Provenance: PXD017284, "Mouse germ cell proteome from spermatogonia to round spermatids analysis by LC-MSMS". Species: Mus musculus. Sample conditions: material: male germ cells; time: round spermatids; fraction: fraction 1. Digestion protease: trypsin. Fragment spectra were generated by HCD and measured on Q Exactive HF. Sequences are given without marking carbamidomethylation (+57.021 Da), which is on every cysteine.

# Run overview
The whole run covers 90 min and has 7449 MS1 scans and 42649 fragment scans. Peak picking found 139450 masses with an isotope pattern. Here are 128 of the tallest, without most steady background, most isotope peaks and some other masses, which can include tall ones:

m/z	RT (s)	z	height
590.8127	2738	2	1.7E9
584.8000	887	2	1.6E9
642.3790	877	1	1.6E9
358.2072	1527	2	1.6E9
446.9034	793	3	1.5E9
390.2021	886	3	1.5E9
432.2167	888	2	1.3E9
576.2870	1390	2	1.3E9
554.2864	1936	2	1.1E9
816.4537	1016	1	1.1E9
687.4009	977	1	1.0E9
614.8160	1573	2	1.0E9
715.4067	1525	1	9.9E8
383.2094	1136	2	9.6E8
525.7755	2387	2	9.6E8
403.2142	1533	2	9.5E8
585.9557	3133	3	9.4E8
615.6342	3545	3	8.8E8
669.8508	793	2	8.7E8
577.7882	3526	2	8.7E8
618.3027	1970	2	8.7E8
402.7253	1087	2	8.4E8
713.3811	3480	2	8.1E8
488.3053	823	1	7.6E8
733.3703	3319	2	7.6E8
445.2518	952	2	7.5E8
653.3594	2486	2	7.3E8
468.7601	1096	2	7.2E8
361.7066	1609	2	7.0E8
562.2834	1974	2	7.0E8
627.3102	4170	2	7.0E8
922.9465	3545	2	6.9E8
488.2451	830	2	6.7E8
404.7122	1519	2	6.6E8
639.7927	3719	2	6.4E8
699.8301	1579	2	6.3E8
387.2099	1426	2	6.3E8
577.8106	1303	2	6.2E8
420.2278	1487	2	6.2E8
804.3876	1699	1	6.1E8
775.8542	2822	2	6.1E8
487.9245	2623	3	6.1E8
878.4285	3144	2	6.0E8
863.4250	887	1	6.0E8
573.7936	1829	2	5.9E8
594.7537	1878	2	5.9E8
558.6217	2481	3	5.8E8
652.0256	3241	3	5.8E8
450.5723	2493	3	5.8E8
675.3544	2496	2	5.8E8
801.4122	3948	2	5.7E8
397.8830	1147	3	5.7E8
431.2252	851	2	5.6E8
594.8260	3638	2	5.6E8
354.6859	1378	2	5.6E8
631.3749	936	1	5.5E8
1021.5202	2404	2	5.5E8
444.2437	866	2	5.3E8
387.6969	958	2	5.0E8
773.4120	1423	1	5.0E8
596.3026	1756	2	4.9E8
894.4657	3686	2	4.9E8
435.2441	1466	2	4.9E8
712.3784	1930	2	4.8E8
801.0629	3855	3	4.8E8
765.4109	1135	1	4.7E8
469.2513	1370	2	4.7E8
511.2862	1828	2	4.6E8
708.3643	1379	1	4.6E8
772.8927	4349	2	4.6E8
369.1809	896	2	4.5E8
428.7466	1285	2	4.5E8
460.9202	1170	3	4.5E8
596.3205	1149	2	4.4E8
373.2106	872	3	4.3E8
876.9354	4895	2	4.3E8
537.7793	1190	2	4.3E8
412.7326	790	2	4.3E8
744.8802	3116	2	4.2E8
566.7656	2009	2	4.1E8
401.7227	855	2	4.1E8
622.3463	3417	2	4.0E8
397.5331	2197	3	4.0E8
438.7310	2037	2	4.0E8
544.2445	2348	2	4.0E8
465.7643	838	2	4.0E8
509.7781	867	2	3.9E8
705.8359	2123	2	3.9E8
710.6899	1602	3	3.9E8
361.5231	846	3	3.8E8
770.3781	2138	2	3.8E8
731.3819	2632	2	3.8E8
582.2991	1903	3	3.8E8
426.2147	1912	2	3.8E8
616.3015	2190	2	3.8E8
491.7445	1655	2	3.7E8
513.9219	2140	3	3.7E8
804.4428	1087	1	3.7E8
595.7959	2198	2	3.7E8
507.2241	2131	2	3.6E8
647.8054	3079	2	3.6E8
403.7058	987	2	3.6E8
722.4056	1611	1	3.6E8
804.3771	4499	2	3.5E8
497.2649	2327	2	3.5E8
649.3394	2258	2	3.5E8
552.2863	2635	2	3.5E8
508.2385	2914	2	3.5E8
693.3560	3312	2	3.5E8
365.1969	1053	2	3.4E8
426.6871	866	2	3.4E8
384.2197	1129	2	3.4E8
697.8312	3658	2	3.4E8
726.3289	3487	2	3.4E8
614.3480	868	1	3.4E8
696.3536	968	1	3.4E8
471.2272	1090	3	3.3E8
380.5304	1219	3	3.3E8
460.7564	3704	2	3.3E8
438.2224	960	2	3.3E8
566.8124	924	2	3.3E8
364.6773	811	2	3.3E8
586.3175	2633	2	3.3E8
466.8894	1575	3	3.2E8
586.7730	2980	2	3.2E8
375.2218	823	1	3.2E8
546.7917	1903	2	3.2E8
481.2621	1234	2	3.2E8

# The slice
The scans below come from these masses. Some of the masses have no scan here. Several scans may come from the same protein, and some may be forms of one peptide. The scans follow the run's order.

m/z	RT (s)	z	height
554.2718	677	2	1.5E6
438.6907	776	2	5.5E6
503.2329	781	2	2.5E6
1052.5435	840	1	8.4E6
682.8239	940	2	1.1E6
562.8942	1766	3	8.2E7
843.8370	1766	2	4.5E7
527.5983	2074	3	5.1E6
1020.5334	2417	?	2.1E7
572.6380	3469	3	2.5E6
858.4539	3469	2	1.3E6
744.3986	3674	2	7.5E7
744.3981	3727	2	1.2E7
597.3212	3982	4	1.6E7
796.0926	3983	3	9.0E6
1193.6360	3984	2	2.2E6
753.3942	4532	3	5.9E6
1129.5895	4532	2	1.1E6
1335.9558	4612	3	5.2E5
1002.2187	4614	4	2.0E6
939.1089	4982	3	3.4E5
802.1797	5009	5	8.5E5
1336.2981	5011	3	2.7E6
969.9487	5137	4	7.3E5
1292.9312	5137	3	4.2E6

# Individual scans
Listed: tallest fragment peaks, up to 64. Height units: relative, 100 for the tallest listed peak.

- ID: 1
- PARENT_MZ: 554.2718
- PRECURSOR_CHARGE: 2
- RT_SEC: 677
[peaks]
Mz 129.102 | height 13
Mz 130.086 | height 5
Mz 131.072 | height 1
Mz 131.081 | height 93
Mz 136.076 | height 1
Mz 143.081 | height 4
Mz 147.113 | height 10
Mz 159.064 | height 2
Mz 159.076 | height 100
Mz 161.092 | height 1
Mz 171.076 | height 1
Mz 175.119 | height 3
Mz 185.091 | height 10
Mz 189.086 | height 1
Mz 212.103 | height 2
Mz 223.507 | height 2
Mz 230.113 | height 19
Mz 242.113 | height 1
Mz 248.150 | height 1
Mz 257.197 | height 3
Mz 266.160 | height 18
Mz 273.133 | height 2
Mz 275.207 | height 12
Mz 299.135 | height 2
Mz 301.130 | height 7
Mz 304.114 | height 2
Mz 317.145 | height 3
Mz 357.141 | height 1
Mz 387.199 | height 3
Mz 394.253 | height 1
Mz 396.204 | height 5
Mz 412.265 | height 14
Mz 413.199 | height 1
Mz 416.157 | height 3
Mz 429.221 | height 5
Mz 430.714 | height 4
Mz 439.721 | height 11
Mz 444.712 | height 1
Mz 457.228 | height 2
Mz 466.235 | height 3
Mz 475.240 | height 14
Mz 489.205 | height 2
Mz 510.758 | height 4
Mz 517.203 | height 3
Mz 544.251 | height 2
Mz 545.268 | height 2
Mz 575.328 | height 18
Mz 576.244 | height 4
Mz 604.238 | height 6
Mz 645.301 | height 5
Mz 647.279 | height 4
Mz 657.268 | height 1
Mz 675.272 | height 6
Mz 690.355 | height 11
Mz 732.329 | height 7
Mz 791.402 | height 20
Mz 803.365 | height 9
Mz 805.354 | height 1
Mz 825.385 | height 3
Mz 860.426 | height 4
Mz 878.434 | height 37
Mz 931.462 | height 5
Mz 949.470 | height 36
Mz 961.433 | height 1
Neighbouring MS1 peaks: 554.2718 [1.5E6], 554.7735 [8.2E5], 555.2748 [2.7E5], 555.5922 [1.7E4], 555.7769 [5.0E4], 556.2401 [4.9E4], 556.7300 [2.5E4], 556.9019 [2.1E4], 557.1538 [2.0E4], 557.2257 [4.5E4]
Interpretation: SAASTDYHKK
Confidence: 99%
Source protein: Pyruvate dehydrogenase E1 component subunit alpha, testis-specific form, mitochondrial (Pdha2, P35487)
Fragment ions: [(147.11, "y1"), (275.21, "y2"), (412.27, "y3"), (575.33, "y4"), (690.36, "y5"), (791.40, "y6"), (396.20, "y6 2+"), (878.43, "y7"), (439.72, "y7 2+"), (949.47, "y8"), (475.24, "y8 2+"), (510.76, "y9 2+"), (159.08, "b2"), (230.11, "b3"), (317.15, "b4"), (961.43, "b9"), (129.10, "y1-H2O"), (130.09, "y1-NH3"), (257.20, "y2-H2O"), (394.25, "y3-H2O"), (387.20, "y6-H2O 2+"), (860.43, "y7-H2O"), (430.71, "y7-H2O 2+"), (931.46, "y8-H2O"), (466.24, "y8-H2O 2+"), (212.10, "b3-H2O"), (299.14, "b4-H2O"), (131.08, "a2"), (545.27, "precursor-H2O 2+"), (143.08, "int(AA)"), (161.09, "int(ST-CO)"), (171.08, "int(ST-H2O)"), (189.09, "int(ST)"), (266.16, "int(HK)"), (273.13, "int(YH-CO)"), (301.13, "int(YH)"), (304.11, "int(STD)"), (416.16, "int(DYH)"), (429.22, "int(YHK)"), (517.20, "int(TDYH)"), (544.25, "int(DYHK)"), (136.08, "Y immonium")]

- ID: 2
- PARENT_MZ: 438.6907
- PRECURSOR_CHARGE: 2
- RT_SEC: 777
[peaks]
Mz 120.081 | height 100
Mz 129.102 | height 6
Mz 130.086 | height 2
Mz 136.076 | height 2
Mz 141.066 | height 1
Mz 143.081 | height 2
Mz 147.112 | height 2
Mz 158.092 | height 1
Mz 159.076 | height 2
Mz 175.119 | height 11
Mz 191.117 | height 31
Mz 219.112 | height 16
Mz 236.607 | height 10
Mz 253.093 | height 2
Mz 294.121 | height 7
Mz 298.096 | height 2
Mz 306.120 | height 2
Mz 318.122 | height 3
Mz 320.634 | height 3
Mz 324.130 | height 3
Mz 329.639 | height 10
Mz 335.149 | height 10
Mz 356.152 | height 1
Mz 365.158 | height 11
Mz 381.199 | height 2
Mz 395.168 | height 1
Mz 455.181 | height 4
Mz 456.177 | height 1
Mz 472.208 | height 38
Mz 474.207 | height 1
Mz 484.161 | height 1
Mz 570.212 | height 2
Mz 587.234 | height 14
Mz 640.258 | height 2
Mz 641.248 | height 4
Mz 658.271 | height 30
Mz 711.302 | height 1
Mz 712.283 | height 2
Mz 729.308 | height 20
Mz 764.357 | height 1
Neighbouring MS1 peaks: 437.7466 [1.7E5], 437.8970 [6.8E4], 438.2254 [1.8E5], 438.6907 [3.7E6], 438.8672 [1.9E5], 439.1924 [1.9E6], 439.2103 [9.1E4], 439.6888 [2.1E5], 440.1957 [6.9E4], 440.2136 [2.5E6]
Interpretation: FAADHCR
Confidence: 99%
Source protein: Pyruvate dehydrogenase E1 component subunit alpha, testis-specific form, mitochondrial (Pdha2, P35487)
Fragment ions: [(175.12, "y1"), (335.15, "y2"), (472.21, "y3"), (587.23, "y4"), (294.12, "y4 2+"), (658.27, "y5"), (329.64, "y5 2+"), (729.31, "y6"), (365.16, "y6 2+"), (219.11, "b2"), (158.09, "y1-NH3"), (318.12, "y2-NH3"), (455.18, "y3-NH3"), (570.21, "y4-NH3"), (640.26, "y5-H2O"), (641.25, "y5-NH3"), (320.63, "y5-H2O 2+"), (711.30, "y6-H2O"), (712.28, "y6-NH3"), (356.15, "y6-H2O 2+"), (191.12, "a2"), (143.08, "int(AA)"), (253.09, "int(DH)"), (298.10, "int(HC)"), (324.13, "int(ADH)"), (395.17, "int(AADH)"), (484.16, "int(ADHC)"), (120.08, "F immonium")]

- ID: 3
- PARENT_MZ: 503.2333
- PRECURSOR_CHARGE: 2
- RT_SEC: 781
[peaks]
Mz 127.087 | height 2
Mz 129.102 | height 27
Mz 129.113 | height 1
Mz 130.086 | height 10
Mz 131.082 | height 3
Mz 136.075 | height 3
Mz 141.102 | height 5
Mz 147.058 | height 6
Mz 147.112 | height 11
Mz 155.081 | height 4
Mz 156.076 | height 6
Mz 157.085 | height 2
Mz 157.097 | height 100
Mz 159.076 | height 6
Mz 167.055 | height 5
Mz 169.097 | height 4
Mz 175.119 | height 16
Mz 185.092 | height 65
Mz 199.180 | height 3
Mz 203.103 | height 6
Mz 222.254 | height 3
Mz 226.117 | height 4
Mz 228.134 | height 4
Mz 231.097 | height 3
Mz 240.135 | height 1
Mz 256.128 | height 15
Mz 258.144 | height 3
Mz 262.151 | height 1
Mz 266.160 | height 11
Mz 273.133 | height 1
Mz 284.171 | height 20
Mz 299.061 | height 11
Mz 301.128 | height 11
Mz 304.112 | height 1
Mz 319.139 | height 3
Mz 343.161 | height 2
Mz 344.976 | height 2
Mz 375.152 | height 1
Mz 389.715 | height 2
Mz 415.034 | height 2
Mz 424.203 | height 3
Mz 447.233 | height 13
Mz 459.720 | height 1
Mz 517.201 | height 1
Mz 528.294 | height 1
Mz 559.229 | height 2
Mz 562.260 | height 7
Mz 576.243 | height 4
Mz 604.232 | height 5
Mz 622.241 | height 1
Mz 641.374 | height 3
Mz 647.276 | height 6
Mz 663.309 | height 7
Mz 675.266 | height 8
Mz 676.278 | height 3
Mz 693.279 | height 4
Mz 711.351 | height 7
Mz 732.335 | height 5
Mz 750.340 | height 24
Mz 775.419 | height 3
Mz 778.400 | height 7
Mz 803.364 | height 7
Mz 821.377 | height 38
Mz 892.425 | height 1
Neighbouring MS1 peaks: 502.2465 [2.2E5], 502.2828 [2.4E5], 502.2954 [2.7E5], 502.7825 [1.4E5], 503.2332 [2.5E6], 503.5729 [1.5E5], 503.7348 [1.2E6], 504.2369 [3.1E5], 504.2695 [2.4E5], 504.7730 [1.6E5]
Interpretation: (+26)-SAASTDYHK
Confidence: 65%
Source protein: Pyruvate dehydrogenase E1 component subunit alpha, testis-specific form, mitochondrial (Pdha2, P35487), if the peptide is right
Fragment ions: [(147.11, "y1"), (284.17, "y2"), (447.23, "y3"), (562.26, "y4"), (663.31, "y5"), (750.34, "y6"), (821.38, "y7"), (185.09, "b2"), (256.13, "b3"), (343.16, "b4"), (559.23, "b6"), (129.10, "y1-H2O"), (130.09, "y1-NH3"), (266.16, "y2-H2O"), (732.34, "y6-H2O"), (803.36, "y7-H2O"), (157.10, "a2"), (228.13, "a3"), (131.08, "int(AS-CO)"), (159.08, "int(AS)"), (273.13, "int(YH-CO)"), (301.13, "int(YH)"), (304.11, "int(STD)"), (375.15, "int(ASTD)"), (517.20, "int(TDYH)"), (136.08, "Y immonium")]

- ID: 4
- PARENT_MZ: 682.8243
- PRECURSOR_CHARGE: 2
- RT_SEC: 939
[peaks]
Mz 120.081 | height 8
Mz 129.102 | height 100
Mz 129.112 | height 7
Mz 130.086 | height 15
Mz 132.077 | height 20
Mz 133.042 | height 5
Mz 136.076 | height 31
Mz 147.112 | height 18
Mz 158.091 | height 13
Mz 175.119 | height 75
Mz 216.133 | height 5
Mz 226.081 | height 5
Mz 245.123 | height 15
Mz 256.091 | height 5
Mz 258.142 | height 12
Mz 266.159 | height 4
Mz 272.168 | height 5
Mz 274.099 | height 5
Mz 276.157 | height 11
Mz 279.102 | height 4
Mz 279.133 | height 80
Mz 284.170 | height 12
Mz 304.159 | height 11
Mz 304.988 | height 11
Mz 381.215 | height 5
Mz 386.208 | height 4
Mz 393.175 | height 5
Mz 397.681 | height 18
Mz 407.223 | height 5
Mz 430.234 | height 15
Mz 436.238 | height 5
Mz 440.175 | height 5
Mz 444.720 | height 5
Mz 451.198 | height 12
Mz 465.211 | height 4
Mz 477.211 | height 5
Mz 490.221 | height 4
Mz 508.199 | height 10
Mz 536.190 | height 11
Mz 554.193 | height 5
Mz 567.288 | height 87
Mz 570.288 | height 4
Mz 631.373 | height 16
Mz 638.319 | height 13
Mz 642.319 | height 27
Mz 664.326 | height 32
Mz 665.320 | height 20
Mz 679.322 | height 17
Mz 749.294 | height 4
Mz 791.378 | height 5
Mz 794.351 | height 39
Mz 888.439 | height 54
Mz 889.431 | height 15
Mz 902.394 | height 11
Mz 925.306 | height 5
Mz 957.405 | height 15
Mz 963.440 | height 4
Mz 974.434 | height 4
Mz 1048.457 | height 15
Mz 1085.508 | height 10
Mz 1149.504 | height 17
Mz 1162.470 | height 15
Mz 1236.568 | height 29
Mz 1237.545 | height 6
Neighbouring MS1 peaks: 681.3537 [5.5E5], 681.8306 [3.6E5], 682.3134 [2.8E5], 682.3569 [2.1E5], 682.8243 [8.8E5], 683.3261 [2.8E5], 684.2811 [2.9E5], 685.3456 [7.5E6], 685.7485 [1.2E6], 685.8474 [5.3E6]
Interpretation: KSTCPSTLGEER
Confidence: 99%
Source protein: Probable thioesterase PNKD (Pnkd, Q69ZP3)
Fragment ions: [(175.12, "y1"), (304.16, "y2"), (490.22, "y4"), (791.38, "y7"), (888.44, "y8"), (444.72, "y8 2+"), (1048.46, "y9"), (1149.50, "y10"), (1236.57, "y11"), (216.13, "b2"), (477.21, "b4"), (158.09, "y1-NH3"), (129.11, "R immonium"), (133.04, "C(cam) immonium")]

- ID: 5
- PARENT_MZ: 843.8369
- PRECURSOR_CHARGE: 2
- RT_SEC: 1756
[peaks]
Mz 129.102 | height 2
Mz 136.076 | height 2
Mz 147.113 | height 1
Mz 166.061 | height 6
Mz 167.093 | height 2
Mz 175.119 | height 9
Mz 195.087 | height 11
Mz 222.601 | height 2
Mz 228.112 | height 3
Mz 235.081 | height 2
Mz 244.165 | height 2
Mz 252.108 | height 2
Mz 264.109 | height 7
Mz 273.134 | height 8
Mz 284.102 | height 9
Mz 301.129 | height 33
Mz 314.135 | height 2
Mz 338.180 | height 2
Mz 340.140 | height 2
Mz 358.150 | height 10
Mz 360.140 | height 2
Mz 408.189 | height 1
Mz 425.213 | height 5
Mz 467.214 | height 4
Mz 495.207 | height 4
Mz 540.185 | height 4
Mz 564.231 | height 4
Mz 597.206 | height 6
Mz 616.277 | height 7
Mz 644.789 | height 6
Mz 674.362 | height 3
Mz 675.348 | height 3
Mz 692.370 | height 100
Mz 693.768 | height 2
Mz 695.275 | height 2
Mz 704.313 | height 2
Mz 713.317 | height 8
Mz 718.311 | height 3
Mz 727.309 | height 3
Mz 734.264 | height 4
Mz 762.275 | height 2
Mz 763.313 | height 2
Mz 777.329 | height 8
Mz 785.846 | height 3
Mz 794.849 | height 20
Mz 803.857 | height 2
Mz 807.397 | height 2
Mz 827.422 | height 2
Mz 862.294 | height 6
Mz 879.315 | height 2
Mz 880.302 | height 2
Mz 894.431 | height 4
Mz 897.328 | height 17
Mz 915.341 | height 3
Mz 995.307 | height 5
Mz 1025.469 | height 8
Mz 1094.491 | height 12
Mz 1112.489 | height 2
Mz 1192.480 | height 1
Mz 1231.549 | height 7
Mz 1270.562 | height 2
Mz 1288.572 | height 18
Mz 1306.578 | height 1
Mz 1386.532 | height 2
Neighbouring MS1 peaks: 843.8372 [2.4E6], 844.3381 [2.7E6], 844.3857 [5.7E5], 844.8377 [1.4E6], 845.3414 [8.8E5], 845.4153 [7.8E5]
Interpretation: YHGHS(ph)MSDPGISYR
Confidence: 99%
Source protein: Pyruvate dehydrogenase E1 component subunit alpha, testis-specific form, mitochondrial (Pdha2, P35487)
Fragment ions: [(175.12, "y1"), (338.18, "y2"), (425.21, "y3"), (692.37, "y6"), (807.40, "y7"), (894.43, "y8"), (1025.47, "y9"), (301.13, "b2"), (358.15, "b3"), (495.21, "b4"), (995.31, "b8"), (408.19, "y3-NH3"), (674.36, "y6-H2O"), (675.35, "y6-NH3"), (1094.49, "y10-H3PO4"), (1231.55, "y11-H3PO4"), (616.28, "y11-H3PO4 2+"), (1288.57, "y12-H3PO4"), (644.79, "y12-H3PO4 2+"), (713.32, "y13-H3PO4 2+"), (340.14, "b3-H2O"), (564.23, "b5-H3PO4"), (695.28, "b6-H3PO4"), (897.33, "b8-H3PO4"), (273.13, "a2"), (467.21, "a4"), (794.85, "precursor-H3PO4 2+"), (167.09, "int(HG-CO)"), (195.09, "int(HG)"), (136.08, "Y immonium")]

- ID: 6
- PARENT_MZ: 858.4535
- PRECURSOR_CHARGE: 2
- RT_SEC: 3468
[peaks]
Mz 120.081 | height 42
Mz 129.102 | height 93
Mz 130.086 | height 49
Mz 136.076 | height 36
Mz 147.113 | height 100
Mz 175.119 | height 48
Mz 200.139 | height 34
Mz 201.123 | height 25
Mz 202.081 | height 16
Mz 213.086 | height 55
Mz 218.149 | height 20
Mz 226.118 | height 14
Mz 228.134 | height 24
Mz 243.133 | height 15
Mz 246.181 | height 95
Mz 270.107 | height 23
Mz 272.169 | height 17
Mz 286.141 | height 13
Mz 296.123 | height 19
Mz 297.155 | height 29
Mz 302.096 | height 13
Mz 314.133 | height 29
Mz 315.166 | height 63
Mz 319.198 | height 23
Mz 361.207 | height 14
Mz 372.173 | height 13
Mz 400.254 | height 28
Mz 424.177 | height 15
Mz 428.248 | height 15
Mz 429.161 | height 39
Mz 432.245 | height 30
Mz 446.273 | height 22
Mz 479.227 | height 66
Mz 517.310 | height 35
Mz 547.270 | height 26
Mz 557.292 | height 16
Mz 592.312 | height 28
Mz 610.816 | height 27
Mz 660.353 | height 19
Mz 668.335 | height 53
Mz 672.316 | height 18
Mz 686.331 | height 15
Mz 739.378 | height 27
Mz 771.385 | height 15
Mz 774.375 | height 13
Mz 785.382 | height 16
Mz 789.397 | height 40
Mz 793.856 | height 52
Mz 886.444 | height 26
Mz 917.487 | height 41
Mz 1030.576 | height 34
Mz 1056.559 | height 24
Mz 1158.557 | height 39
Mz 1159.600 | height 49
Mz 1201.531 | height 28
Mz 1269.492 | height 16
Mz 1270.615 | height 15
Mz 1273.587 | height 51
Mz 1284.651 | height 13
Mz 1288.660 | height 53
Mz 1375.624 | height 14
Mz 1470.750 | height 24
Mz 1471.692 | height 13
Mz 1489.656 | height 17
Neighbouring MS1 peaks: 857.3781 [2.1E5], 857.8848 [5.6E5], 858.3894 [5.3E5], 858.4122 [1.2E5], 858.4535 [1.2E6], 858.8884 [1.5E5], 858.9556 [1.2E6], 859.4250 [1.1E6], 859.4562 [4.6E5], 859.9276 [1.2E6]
Interpretation: LSNIEELKEIDADVK
Confidence: 99%
Source protein: Pyruvate dehydrogenase E1 component subunit alpha, testis-specific form, mitochondrial (Pdha2, P35487)
Fragment ions: [(147.11, "y1"), (246.18, "y2"), (361.21, "y3"), (432.25, "y4"), (547.27, "y5"), (660.35, "y6"), (789.40, "y7"), (917.49, "y8"), (1030.58, "y9"), (1288.66, "y11"), (201.12, "b2"), (315.17, "b3"), (428.25, "b4"), (557.29, "b5"), (686.33, "b6"), (1056.56, "b9"), (1284.65, "b11"), (129.10, "y1-H2O"), (130.09, "y1-NH3"), (771.39, "y7-H2O"), (297.16, "b3-H2O"), (400.25, "a4"), (200.14, "int(NI-CO)"), (202.08, "int(SN)"), (228.13, "int(NI)"), (243.13, "int(IE)"), (286.14, "int(ADV)"), (302.10, "int(DAD)")]

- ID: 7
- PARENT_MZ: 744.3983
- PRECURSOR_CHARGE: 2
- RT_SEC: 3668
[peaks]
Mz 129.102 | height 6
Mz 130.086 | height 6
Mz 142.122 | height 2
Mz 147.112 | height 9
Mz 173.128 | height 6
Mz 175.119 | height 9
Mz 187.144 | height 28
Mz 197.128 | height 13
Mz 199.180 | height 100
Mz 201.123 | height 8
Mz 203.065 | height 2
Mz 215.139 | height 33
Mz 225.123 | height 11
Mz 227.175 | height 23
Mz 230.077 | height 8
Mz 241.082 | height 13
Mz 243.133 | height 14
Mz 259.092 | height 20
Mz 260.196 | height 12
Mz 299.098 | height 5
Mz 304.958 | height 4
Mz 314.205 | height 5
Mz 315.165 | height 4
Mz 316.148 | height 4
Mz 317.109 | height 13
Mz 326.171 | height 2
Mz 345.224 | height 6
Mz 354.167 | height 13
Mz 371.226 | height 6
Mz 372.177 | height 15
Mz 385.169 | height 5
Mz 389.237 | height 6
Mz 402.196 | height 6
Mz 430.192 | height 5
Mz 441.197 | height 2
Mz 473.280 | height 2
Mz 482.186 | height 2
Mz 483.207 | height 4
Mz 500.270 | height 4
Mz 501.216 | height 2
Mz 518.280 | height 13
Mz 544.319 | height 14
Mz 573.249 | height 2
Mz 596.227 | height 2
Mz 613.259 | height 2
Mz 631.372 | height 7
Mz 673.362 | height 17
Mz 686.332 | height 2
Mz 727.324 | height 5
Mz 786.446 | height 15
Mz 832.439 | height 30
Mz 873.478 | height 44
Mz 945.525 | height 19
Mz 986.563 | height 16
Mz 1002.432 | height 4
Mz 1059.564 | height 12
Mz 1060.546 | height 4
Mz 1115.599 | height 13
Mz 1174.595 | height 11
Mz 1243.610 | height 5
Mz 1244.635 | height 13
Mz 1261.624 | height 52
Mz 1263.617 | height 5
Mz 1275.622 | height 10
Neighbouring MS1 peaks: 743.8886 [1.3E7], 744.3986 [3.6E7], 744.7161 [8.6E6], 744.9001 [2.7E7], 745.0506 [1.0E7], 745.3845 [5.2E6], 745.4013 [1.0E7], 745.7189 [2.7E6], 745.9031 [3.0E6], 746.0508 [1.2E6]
Interpretation: IISN(deam)NLSNIEELK
Confidence: 80%
Alternative assignments: IISNN(deam)LSNIEELK (15%)
The site of the modification is ambiguous.
Source protein: Pyruvate dehydrogenase E1 component subunit alpha, testis-specific form, mitochondrial (Pdha2, P35487)
Fragment ions under the best match: [(147.11, "y1"), (260.20, "y2"), (389.24, "y3"), (518.28, "y4"), (631.37, "y5"), (832.44, "y7"), (945.53, "y8"), (1059.56, "y9"), (1174.60, "y10"), (1261.62, "y11"), (227.18, "b2"), (314.21, "b3"), (129.10, "y1-H2O"), (130.09, "y1-NH3"), (371.23, "y3-H2O"), (500.27, "y4-H2O"), (1243.61, "y11-H2O"), (199.18, "a2"), (173.13, "int(IS-CO)"), (201.12, "int(IS)"), (203.07, "int(SN(deam))"), (215.14, "int(IE-CO)"), (225.12, "int(IE-H2O)"), (230.08, "int(N(deam)N)"), (241.08, "int(EE-H2O)"), (243.13, "int(IE)"), (259.09, "int(EE)"), (299.10, "int(SN(deam)N-H2O)"), (315.17, "int(NLS)"), (316.15, "int(ISN(deam))"), (317.11, "int(SN(deam)N)"), (354.17, "int(IEE-H2O)"), (372.18, "int(IEE)"), (430.19, "int(ISN(deam)N)")]

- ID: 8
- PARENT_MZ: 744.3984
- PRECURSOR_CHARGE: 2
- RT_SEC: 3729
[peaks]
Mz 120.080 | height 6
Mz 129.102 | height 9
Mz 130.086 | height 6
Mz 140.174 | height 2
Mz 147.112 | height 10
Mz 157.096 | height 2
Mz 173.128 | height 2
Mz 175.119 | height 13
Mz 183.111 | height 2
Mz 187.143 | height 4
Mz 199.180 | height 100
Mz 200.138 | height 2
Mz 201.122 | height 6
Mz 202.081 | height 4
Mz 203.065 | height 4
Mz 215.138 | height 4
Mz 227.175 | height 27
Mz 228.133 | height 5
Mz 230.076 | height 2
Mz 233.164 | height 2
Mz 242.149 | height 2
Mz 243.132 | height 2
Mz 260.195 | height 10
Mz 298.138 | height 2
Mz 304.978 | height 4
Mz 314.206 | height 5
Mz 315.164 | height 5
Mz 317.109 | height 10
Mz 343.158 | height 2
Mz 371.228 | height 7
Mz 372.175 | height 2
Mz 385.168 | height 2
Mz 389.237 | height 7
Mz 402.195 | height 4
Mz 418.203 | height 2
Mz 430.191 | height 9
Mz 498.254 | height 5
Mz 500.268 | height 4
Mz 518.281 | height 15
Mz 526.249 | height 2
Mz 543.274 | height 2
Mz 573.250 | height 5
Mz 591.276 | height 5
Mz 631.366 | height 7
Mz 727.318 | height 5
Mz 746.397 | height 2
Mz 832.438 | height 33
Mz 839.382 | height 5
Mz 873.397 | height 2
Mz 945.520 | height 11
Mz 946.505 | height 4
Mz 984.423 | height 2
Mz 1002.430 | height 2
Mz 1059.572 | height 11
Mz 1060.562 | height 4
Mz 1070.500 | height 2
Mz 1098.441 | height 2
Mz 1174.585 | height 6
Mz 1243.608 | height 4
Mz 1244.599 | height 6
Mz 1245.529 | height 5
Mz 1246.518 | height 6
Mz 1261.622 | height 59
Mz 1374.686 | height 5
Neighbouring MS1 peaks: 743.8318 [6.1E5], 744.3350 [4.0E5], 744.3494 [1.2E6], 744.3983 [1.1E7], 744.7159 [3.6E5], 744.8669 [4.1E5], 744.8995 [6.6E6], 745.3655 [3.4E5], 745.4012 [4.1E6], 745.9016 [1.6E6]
Interpretation: IISNN(deam)LSNIEELK
Confidence: 55%
Alternative assignments: IISN(deam)NLSNIEELK (45%)
The site of the modification is ambiguous.
Source protein: Pyruvate dehydrogenase E1 component subunit alpha, testis-specific form, mitochondrial (Pdha2, P35487)
Fragment ions under the best match: [(147.11, "y1"), (260.20, "y2"), (389.24, "y3"), (518.28, "y4"), (631.37, "y5"), (832.44, "y7"), (945.52, "y8"), (1060.56, "y9"), (1174.59, "y10"), (1261.62, "y11"), (1374.69, "y12"), (227.18, "b2"), (314.21, "b3"), (543.27, "b5"), (129.10, "y1-H2O"), (130.09, "y1-NH3"), (371.23, "y3-H2O"), (500.27, "y4-H2O"), (1243.61, "y11-H2O"), (1244.60, "y11-NH3"), (526.25, "b5-NH3"), (199.18, "a2"), (173.13, "int(IS-CO)"), (183.11, "int(IS-H2O)"), (200.14, "int(NI-CO)"), (201.12, "int(IS)"), (202.08, "int(SN)"), (215.14, "int(IE-CO)"), (228.13, "int(NI)"), (230.08, "int(NN(deam))"), (243.13, "int(IE)"), (315.16, "int(ISN)"), (317.11, "int(SNN(deam))"), (343.16, "int(NN(deam)L)"), (372.18, "int(IEE)"), (430.19, "int(ISNN(deam))")]

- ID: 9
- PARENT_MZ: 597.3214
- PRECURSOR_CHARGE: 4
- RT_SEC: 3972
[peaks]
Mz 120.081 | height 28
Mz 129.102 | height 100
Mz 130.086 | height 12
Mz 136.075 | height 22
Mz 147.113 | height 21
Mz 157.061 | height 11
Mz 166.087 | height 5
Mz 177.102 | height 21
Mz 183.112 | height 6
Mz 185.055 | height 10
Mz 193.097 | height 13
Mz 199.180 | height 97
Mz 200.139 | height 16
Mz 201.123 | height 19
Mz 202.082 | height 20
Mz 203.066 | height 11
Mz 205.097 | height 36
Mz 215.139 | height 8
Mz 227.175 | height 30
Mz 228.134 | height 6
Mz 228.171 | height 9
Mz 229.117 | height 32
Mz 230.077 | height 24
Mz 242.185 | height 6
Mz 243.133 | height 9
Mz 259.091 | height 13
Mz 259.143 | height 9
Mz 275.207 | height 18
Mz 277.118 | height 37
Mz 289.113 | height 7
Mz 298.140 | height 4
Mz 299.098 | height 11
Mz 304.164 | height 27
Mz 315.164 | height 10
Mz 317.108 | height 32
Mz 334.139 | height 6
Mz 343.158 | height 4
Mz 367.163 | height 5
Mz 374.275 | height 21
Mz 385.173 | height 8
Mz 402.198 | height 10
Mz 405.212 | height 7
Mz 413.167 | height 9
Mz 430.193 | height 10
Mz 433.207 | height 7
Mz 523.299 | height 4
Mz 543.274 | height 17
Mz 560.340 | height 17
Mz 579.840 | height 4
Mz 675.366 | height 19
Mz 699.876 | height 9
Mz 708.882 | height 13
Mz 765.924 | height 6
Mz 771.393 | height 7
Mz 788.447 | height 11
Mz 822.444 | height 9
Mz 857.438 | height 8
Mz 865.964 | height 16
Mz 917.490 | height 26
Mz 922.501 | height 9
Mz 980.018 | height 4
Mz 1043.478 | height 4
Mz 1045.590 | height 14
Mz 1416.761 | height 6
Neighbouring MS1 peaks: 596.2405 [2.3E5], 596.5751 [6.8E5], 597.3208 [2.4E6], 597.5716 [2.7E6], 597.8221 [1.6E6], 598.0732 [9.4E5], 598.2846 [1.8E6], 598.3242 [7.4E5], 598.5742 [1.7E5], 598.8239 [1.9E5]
Interpretation: IISNN(deam)LSNIEELKEIDADVKK
Confidence: 85%
Alternative assignments: IISN(deam)NLSNIEELKEIDADVKK (15%)
The site of the modification is ambiguous.
Source protein: Pyruvate dehydrogenase E1 component subunit alpha, testis-specific form, mitochondrial (Pdha2, P35487)
Fragment ions under the best match: [(147.11, "y1"), (275.21, "y2"), (374.28, "y3"), (560.34, "y5"), (675.37, "y6"), (788.45, "y7"), (917.49, "y8"), (1045.59, "y9"), (523.30, "y9 2+"), (579.84, "y10 2+"), (1416.76, "y12"), (708.88, "y12 2+"), (822.44, "y14 2+"), (865.96, "y15 2+"), (922.50, "y16 2+"), (980.02, "y17 2+"), (227.18, "b2"), (543.27, "b5"), (857.44, "b8"), (129.10, "y1-H2O"), (130.09, "y1-NH3"), (699.88, "y12-H2O 2+"), (199.18, "a2"), (299.10, "int(SNN(deam)-H2O)"), (315.16, "int(ISN)"), (317.11, "int(SNN(deam))"), (343.16, "int(NN(deam)L)"), (430.19, "int(ISNN(deam))")]

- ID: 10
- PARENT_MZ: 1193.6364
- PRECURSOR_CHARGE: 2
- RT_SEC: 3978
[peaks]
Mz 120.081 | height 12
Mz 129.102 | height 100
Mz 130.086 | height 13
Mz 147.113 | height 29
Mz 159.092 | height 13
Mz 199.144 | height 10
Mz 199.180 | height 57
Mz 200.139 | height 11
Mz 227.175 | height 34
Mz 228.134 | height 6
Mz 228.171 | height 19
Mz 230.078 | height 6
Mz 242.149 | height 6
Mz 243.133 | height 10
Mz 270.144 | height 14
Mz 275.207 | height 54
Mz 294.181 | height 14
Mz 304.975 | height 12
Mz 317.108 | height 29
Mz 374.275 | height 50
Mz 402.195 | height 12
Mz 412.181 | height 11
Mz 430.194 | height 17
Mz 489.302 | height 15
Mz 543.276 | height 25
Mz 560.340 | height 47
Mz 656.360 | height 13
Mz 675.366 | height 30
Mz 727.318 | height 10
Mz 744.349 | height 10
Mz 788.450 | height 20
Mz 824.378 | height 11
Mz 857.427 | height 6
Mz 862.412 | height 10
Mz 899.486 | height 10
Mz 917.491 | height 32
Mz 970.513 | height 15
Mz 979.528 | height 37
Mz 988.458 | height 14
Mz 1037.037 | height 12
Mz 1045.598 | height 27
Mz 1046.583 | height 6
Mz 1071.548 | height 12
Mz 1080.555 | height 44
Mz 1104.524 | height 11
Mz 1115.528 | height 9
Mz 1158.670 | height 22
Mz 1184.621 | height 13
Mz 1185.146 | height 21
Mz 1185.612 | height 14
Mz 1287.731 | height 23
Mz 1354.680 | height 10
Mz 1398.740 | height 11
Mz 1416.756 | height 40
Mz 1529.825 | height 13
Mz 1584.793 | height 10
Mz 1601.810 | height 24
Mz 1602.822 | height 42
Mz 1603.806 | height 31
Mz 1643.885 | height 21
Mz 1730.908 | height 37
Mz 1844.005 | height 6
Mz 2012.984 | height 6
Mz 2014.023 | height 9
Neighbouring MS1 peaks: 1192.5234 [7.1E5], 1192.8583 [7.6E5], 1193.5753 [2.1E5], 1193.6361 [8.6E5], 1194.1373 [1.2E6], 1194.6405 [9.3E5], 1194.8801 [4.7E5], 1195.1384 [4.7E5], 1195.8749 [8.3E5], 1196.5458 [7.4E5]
The same neutral mass as scan 9, at another charge and at about the same time. A modification may sit on another residue here, which would move the fragments between the two sites. Recurring here: that scan's y1, y2, y3, y5, y6, y7, y8 and y12.
Interpretation: IISN(deam)NLSNIEELKEIDADVKK
Confidence: 85%
Alternative assignments: IISNN(deam)LSNIEELKEIDADVKK (10%)
The site of the modification is ambiguous.
Source protein: Pyruvate dehydrogenase E1 component subunit alpha, testis-specific form, mitochondrial (Pdha2, P35487)
Fragment ions under the best match: [(147.11, "y1"), (275.21, "y2"), (374.28, "y3"), (489.30, "y4"), (560.34, "y5"), (675.37, "y6"), (788.45, "y7"), (917.49, "y8"), (1158.67, "y10"), (1416.76, "y12"), (1643.89, "y14"), (1730.91, "y15"), (1844.01, "y16"), (979.53, "y17 2+"), (1037.04, "y18 2+"), (1080.56, "y19 2+"), (227.18, "b2"), (543.28, "b5"), (656.36, "b6"), (857.43, "b8"), (970.51, "b9"), (2012.98, "b18"), (129.10, "y1-H2O"), (130.09, "y1-NH3"), (899.49, "y8-H2O"), (1398.74, "y12-H2O"), (1071.55, "y19-H2O 2+"), (199.18, "a2"), (1184.62, "precursor-H2O 2+"), (200.14, "int(NL-CO)"), (228.13, "int(NL)"), (228.17, "int(VK)"), (230.08, "int(N(deam)N)"), (243.13, "int(IE)"), (317.11, "int(SN(deam)N)"), (430.19, "int(ISN(deam)N)")]

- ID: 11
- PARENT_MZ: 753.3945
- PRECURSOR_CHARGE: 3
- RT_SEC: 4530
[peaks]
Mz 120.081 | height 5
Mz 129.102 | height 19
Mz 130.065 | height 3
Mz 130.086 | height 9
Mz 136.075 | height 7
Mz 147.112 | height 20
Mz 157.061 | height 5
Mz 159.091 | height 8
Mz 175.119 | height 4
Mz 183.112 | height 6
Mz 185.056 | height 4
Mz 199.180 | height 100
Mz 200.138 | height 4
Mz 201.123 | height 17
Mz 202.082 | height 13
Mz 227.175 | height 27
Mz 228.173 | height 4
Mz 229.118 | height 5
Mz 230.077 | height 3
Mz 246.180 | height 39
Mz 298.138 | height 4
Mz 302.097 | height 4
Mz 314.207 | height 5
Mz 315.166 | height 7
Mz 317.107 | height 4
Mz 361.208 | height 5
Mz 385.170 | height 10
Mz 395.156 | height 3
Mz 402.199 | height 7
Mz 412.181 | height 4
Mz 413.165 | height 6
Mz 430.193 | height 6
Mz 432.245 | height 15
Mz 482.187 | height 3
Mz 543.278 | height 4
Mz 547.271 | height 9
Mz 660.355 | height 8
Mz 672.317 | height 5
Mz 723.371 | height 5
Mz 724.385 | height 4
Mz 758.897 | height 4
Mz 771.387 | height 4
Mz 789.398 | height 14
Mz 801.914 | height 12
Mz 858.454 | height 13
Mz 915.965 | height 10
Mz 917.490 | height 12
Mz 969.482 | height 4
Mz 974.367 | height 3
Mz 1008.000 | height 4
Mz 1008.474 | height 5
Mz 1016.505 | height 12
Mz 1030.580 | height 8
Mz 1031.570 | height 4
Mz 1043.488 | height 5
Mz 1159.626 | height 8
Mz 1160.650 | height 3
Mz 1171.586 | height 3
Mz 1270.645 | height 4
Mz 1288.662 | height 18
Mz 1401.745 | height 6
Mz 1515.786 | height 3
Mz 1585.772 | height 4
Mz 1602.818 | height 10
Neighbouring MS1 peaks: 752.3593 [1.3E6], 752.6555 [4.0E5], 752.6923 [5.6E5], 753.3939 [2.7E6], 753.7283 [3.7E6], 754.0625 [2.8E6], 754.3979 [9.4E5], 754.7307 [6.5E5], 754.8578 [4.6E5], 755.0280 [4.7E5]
Relative to scan 9, the neutral mass is about 128.09 Da lighter. Shared peaks include scan 9's b2, b5 and y1. Moved by the same mass: that scan's y3 to 246.18 (y2 here), y5 to 432.25 (y4 here), y6 to 547.27 (y5 here), y7 to 660.36 (y6 here), y8 to 789.40 (y7 here).
Interpretation: IISNN(deam)LSNIEELKEIDADVK
Confidence: 90%
Alternative assignments: IISN(deam)NLSNIEELKEIDADVK (5%)
The site of the modification is ambiguous.
Source protein: Pyruvate dehydrogenase E1 component subunit alpha, testis-specific form, mitochondrial (Pdha2, P35487)
Fragment ions under the best match: [(147.11, "y1"), (246.18, "y2"), (361.21, "y3"), (432.25, "y4"), (547.27, "y5"), (660.36, "y6"), (789.40, "y7"), (917.49, "y8"), (1030.58, "y9"), (1159.63, "y10"), (1288.66, "y11"), (1401.75, "y12"), (1515.79, "y13"), (1602.82, "y14"), (801.91, "y14 2+"), (858.45, "y15 2+"), (915.97, "y16 2+"), (1016.51, "y18 2+"), (227.18, "b2"), (314.21, "b3"), (543.28, "b5"), (129.10, "y1-H2O"), (130.09, "y1-NH3"), (771.39, "y7-H2O"), (1270.65, "y11-H2O"), (1008.00, "y18-NH3 2+"), (199.18, "a2"), (183.11, "int(IS-H2O)"), (201.12, "int(IS)"), (202.08, "int(SN)"), (229.12, "int(N(deam)L)"), (230.08, "int(NN(deam))"), (302.10, "int(DAD)"), (315.17, "int(ISN)"), (317.11, "int(SNN(deam))"), (430.19, "int(ISNN(deam))")]

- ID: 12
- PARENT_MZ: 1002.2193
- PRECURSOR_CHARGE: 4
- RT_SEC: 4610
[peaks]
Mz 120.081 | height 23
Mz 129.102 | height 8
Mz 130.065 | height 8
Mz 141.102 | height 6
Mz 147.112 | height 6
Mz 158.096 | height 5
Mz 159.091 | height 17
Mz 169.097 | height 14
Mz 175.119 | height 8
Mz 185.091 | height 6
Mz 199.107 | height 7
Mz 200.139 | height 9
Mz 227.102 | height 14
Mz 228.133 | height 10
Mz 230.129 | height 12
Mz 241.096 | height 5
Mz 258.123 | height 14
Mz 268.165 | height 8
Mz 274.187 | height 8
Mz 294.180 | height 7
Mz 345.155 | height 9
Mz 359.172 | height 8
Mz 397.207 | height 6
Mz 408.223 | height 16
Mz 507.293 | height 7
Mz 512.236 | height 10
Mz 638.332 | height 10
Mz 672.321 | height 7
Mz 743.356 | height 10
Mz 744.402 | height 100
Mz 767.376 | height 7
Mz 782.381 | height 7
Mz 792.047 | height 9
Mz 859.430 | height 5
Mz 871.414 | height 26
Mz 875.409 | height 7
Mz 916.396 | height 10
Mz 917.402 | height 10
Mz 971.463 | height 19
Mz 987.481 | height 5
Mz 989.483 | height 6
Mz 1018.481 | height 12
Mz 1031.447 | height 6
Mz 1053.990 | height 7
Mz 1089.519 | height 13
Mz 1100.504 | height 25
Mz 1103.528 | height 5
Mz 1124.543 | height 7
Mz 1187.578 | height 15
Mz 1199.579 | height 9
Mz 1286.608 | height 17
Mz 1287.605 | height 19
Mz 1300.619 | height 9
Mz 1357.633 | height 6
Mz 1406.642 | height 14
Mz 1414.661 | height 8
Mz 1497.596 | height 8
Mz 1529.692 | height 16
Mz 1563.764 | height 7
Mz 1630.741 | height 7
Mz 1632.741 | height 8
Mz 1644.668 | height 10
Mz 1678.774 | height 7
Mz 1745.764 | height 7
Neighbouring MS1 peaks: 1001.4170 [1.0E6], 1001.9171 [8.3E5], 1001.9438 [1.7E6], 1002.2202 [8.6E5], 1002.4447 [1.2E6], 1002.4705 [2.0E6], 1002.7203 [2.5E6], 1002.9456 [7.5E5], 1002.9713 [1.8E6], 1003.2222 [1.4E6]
Interpretation: KEVEDAAQFATTDPEPAVEDIAN(deam)YLYHQDPPFEVR
Confidence: 98%
Source protein: Pyruvate dehydrogenase E1 component subunit alpha, testis-specific form, mitochondrial (Pdha2, P35487)
Fragment ions: [(175.12, "y1"), (274.19, "y2"), (744.40, "y6"), (859.43, "y7"), (987.48, "y8"), (1124.54, "y9"), (1287.61, "y10"), (1563.76, "y12"), (782.38, "y12 2+"), (1678.77, "y13"), (875.41, "y14 2+"), (1053.99, "y17 2+"), (1103.53, "y18 2+"), (1187.58, "y20 2+"), (792.05, "y20 3+"), (1300.62, "y22 2+"), (672.32, "b6"), (743.36, "b7"), (871.41, "b8"), (1018.48, "b9"), (1089.52, "b10"), (1406.64, "b13"), (1632.74, "b15"), (141.10, "int(PA-CO)"), (169.10, "int(PA)"), (199.11, "int(PE-CO)"), (227.10, "int(PE)"), (268.17, "int(PAV)"), (397.21, "int(EPAV)"), (512.24, "int(PAVED)"), (120.08, "F immonium")]

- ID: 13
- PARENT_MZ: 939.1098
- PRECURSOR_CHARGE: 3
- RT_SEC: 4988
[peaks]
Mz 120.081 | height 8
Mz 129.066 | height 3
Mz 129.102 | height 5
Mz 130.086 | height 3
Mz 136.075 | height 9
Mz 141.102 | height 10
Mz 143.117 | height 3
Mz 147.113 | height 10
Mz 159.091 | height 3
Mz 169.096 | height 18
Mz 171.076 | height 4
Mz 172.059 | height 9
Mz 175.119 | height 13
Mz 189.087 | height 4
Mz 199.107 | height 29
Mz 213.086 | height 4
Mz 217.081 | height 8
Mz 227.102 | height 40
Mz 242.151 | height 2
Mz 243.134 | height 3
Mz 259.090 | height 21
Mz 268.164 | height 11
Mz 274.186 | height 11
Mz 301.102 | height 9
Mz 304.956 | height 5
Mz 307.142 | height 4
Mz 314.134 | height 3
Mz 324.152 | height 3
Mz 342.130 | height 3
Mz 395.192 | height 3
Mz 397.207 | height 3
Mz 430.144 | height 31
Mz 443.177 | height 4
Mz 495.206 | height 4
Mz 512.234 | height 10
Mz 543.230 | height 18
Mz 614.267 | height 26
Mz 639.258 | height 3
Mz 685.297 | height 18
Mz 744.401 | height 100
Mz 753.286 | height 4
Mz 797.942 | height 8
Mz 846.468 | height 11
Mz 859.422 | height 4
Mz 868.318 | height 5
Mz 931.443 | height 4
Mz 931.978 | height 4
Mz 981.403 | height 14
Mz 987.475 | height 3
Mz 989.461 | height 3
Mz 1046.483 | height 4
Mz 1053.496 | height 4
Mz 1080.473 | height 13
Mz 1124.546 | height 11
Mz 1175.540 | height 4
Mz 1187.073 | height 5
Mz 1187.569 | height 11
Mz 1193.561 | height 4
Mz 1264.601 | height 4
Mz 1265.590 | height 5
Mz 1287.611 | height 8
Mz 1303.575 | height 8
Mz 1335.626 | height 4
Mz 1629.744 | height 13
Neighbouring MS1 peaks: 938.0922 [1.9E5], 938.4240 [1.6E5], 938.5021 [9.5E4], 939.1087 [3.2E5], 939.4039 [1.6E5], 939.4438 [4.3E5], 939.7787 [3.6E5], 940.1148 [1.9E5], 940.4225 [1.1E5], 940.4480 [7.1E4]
Relative to scan 12, the neutral mass is about 1190.54 Da lighter. Recurring here: scan 12's y1, y2, y6, y7, y8, y9 and y10.
Interpretation: TDPEPAVEDIANYLYHQDPPFEVR
Confidence: 90%
Source protein: Pyruvate dehydrogenase E1 component subunit alpha, testis-specific form, mitochondrial (Pdha2, P35487)
Fragment ions: [(175.12, "y1"), (274.19, "y2"), (744.40, "y6"), (859.42, "y7"), (987.48, "y8"), (1124.55, "y9"), (1287.61, "y10"), (1053.50, "y17 2+"), (1187.07, "y20 2+"), (217.08, "b2"), (314.13, "b3"), (443.18, "b4"), (189.09, "a2"), (268.16, "int(PAV)"), (324.15, "int(PEP)"), (342.13, "int(DPE)"), (395.19, "int(PEPA)"), (397.21, "int(EPAV)"), (512.23, "int(PAVED)"), (120.08, "F immonium"), (136.08, "Y immonium"), (1187.57, "y20 2+ iso1")]

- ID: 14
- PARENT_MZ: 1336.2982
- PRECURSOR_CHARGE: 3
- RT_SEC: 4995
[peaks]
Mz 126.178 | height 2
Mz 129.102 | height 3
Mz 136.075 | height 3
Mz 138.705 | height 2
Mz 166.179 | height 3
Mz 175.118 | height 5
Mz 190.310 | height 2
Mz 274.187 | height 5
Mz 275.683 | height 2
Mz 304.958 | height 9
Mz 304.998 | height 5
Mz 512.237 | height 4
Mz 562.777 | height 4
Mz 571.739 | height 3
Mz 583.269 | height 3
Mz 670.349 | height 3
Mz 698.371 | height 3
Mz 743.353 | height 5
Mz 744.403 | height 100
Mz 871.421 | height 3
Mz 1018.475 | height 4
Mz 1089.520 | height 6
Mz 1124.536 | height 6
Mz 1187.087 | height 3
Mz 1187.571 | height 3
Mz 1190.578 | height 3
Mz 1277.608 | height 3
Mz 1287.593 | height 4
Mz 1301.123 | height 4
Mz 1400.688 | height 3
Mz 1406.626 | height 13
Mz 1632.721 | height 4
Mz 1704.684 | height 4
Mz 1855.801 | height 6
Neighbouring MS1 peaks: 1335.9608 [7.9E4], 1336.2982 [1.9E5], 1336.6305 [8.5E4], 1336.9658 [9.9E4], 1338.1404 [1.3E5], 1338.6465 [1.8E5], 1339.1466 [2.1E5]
Interpretation: KEVEDAAQFATTDPEPAVEDIANYLYHQDPPFEVR with an M+2 precursor
Confidence: 85%
Source protein: Pyruvate dehydrogenase E1 component subunit alpha, testis-specific form, mitochondrial (Pdha2, P35487)
Fragment ions: [(175.12, "y1"), (274.19, "y2"), (744.40, "y6"), (1124.54, "y9"), (562.78, "y9 2+"), (1287.59, "y10"), (1400.69, "y11"), (1187.09, "y20 2+"), (743.35, "b7"), (871.42, "b8"), (1018.48, "b9"), (1089.52, "b10"), (1190.58, "b11"), (1406.63, "b13"), (1632.72, "b15"), (583.27, "b5-H2O"), (512.24, "int(PAVED)"), (136.08, "Y immonium")]

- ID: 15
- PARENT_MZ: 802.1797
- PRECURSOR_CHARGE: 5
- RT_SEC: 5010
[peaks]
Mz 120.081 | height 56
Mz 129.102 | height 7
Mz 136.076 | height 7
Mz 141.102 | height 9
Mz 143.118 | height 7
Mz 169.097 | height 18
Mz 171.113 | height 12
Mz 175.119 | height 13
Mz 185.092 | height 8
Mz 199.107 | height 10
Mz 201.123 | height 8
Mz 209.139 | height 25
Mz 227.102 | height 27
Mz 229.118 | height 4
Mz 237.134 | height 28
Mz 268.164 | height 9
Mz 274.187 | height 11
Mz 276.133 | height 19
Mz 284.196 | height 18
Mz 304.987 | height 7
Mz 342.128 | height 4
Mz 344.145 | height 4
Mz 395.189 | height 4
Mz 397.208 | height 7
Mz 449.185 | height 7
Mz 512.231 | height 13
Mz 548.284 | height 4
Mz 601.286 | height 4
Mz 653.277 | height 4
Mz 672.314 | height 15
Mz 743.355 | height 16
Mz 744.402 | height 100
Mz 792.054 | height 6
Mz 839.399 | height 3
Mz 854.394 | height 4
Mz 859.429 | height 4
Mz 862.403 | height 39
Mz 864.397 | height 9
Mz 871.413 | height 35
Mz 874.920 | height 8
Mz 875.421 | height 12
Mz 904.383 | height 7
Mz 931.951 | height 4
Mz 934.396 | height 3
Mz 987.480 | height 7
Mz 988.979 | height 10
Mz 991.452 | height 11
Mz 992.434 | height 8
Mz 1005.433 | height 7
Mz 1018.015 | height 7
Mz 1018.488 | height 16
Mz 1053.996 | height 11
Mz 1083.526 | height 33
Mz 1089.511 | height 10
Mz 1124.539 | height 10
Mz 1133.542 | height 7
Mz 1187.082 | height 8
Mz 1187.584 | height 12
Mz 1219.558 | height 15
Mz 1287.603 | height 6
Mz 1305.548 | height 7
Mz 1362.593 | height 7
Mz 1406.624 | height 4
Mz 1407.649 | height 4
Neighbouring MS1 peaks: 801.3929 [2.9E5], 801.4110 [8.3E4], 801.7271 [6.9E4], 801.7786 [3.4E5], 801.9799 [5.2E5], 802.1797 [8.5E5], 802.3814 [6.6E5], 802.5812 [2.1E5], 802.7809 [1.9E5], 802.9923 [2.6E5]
Interpretation: KEVEDAAQFATTDPEPAVEDIANYLYHQDPPFEVR with an M+2 precursor
Confidence: 98%
Source protein: Pyruvate dehydrogenase E1 component subunit alpha, testis-specific form, mitochondrial (Pdha2, P35487)
Fragment ions: [(175.12, "y1"), (274.19, "y2"), (744.40, "y6"), (859.43, "y7"), (987.48, "y8"), (1124.54, "y9"), (1287.60, "y10"), (839.40, "y13 2+"), (874.92, "y14 2+"), (988.98, "y16 2+"), (1187.08, "y20 2+"), (601.29, "b5"), (672.31, "b6"), (743.36, "b7"), (871.41, "b8"), (1018.49, "b9"), (1089.51, "b10"), (1406.62, "b13"), (854.39, "b8-NH3"), (141.10, "int(PA-CO)"), (143.12, "int(AV-CO)"), (169.10, "int(PA)"), (171.11, "int(AV)"), (199.11, "int(PE-CO)"), (201.12, "int(EV-CO)"), (227.10, "int(PE)"), (229.12, "int(EV)"), (268.16, "int(PAV)"), (276.13, "int(QF)"), (342.13, "int(DPE)"), (344.15, "int(VED)"), (395.19, "int(PEPA)"), (397.21, "int(EPAV)"), (512.23, "int(PAVED)"), (120.08, "F immonium"), (136.08, "Y immonium"), (875.42, "y14 2+ iso1"), (1187.58, "y20 2+ iso1")]

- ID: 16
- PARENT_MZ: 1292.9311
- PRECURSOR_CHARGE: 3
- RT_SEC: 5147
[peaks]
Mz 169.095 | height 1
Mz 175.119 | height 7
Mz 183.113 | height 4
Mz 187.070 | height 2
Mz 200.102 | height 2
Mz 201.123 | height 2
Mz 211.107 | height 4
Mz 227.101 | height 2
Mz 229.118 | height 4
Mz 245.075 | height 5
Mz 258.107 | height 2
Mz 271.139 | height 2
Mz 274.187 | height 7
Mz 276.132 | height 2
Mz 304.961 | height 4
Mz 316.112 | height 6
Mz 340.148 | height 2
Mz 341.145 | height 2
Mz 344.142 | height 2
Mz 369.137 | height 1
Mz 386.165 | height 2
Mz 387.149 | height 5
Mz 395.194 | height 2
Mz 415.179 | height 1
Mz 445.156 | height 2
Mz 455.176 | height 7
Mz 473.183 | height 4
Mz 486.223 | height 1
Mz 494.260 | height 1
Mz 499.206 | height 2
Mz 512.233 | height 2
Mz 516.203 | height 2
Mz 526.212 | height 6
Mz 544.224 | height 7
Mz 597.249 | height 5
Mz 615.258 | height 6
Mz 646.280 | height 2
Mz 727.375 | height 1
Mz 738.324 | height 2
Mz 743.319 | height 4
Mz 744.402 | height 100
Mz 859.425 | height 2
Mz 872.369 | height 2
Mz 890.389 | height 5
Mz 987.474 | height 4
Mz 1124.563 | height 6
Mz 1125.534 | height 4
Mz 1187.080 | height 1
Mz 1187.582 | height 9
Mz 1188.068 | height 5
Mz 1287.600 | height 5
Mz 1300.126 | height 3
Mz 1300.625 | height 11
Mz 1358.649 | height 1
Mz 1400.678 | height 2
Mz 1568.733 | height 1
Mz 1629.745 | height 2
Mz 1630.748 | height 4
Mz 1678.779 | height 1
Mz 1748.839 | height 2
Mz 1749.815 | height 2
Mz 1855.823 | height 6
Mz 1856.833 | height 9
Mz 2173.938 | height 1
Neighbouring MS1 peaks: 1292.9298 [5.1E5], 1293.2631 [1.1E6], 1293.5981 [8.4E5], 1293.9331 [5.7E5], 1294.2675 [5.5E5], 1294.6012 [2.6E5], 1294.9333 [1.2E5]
Against scan 13, this peptide measures about 1061.46 Da heavier. Shared peaks include scan 13's y1, y2, y6, y7, y8, y9, y10 and y20 2+.
Interpretation: EVEDAAQFATTDPEPAVEDIANYLYHQDPPFEVR
Confidence: 99%
Source protein: Pyruvate dehydrogenase E1 component subunit alpha, testis-specific form, mitochondrial (Pdha2, P35487)
Fragment ions: [(175.12, "y1"), (274.19, "y2"), (744.40, "y6"), (859.43, "y7"), (987.47, "y8"), (1124.56, "y9"), (1287.60, "y10"), (1400.68, "y11"), (1748.84, "y14"), (1187.08, "y20 2+"), (1300.13, "y22 2+"), (229.12, "b2"), (473.18, "b4"), (544.22, "b5"), (615.26, "b6"), (743.32, "b7"), (890.39, "b8"), (727.38, "y6-NH3"), (211.11, "b2-H2O"), (340.15, "b3-H2O"), (455.18, "b4-H2O"), (526.21, "b5-H2O"), (597.25, "b6-H2O"), (872.37, "b8-H2O"), (201.12, "a2"), (169.10, "int(PA)"), (187.07, "int(DA)"), (200.10, "int(AQ)"), (227.10, "int(PE)"), (245.08, "int(ED)"), (258.11, "int(DAA)"), (271.14, "int(AAQ)"), (276.13, "int(QF)"), (316.11, "int(EDA)"), (341.15, "int(QDP)"), (344.14, "int(VED)"), (386.17, "int(DAAQ)"), (387.15, "int(EDAA)"), (395.19, "int(PEPA)"), (415.18, "int(VEDA)"), (494.26, "int(PEPAV)"), (512.23, "int(PAVED)")]

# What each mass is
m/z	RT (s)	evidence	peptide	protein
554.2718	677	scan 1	SAASTDYHKK	Pdha2
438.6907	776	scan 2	FAADHCR	Pdha2
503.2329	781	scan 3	(+26)-SAASTDYHK (uncertain)	Pdha2, if the peptide is right
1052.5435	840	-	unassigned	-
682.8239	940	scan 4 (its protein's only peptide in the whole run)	KSTCPSTLGEER	Pnkd (rests on one peptide)
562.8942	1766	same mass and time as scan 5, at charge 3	YHGHS(ph)MSDPGISYR	Pdha2
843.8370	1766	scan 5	YHGHS(ph)MSDPGISYR	Pdha2
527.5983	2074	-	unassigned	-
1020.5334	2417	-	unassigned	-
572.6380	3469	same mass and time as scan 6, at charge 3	LSNIEELKEIDADVK	Pdha2
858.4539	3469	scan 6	LSNIEELKEIDADVK	Pdha2
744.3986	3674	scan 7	IISN(deam)NLSNIEELK (site uncertain)	Pdha2
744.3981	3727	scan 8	IISNN(deam)LSNIEELK (site uncertain)	Pdha2
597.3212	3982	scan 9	IISNN(deam)LSNIEELKEIDADVKK (site uncertain)	Pdha2
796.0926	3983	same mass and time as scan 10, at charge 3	IISN(deam)NLSNIEELKEIDADVKK (site uncertain)	Pdha2
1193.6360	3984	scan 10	IISN(deam)NLSNIEELKEIDADVKK (site uncertain)	Pdha2
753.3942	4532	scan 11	IISNN(deam)LSNIEELKEIDADVK (site uncertain)	Pdha2
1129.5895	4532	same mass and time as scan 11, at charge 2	IISNN(deam)LSNIEELKEIDADVK (site uncertain)	Pdha2
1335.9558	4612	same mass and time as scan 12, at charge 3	KEVEDAAQFATTDPEPAVEDIAN(deam)YLYHQDPPFEVR	Pdha2
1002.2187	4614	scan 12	KEVEDAAQFATTDPEPAVEDIAN(deam)YLYHQDPPFEVR	Pdha2
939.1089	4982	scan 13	TDPEPAVEDIANYLYHQDPPFEVR	Pdha2
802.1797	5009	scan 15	KEVEDAAQFATTDPEPAVEDIANYLYHQDPPFEVR with an M+2 precursor	Pdha2
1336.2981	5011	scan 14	KEVEDAAQFATTDPEPAVEDIANYLYHQDPPFEVR with an M+2 precursor	Pdha2
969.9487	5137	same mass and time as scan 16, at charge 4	EVEDAAQFATTDPEPAVEDIANYLYHQDPPFEVR	Pdha2
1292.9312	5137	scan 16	EVEDAAQFATTDPEPAVEDIANYLYHQDPPFEVR	Pdha2

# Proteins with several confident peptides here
- Scans 1, 2, 5, 6, 7, 8, 9, 10, 11, 12, 13, 14, 15 and 16: 10 peptides of Pyruvate dehydrogenase E1 component subunit alpha, testis-specific form, mitochondrial (Pdha2, P35487). These scans cover residues 237-246, 269-275, 290-303 and 325-379 of its 391 residues. Scan 3 may belong here too.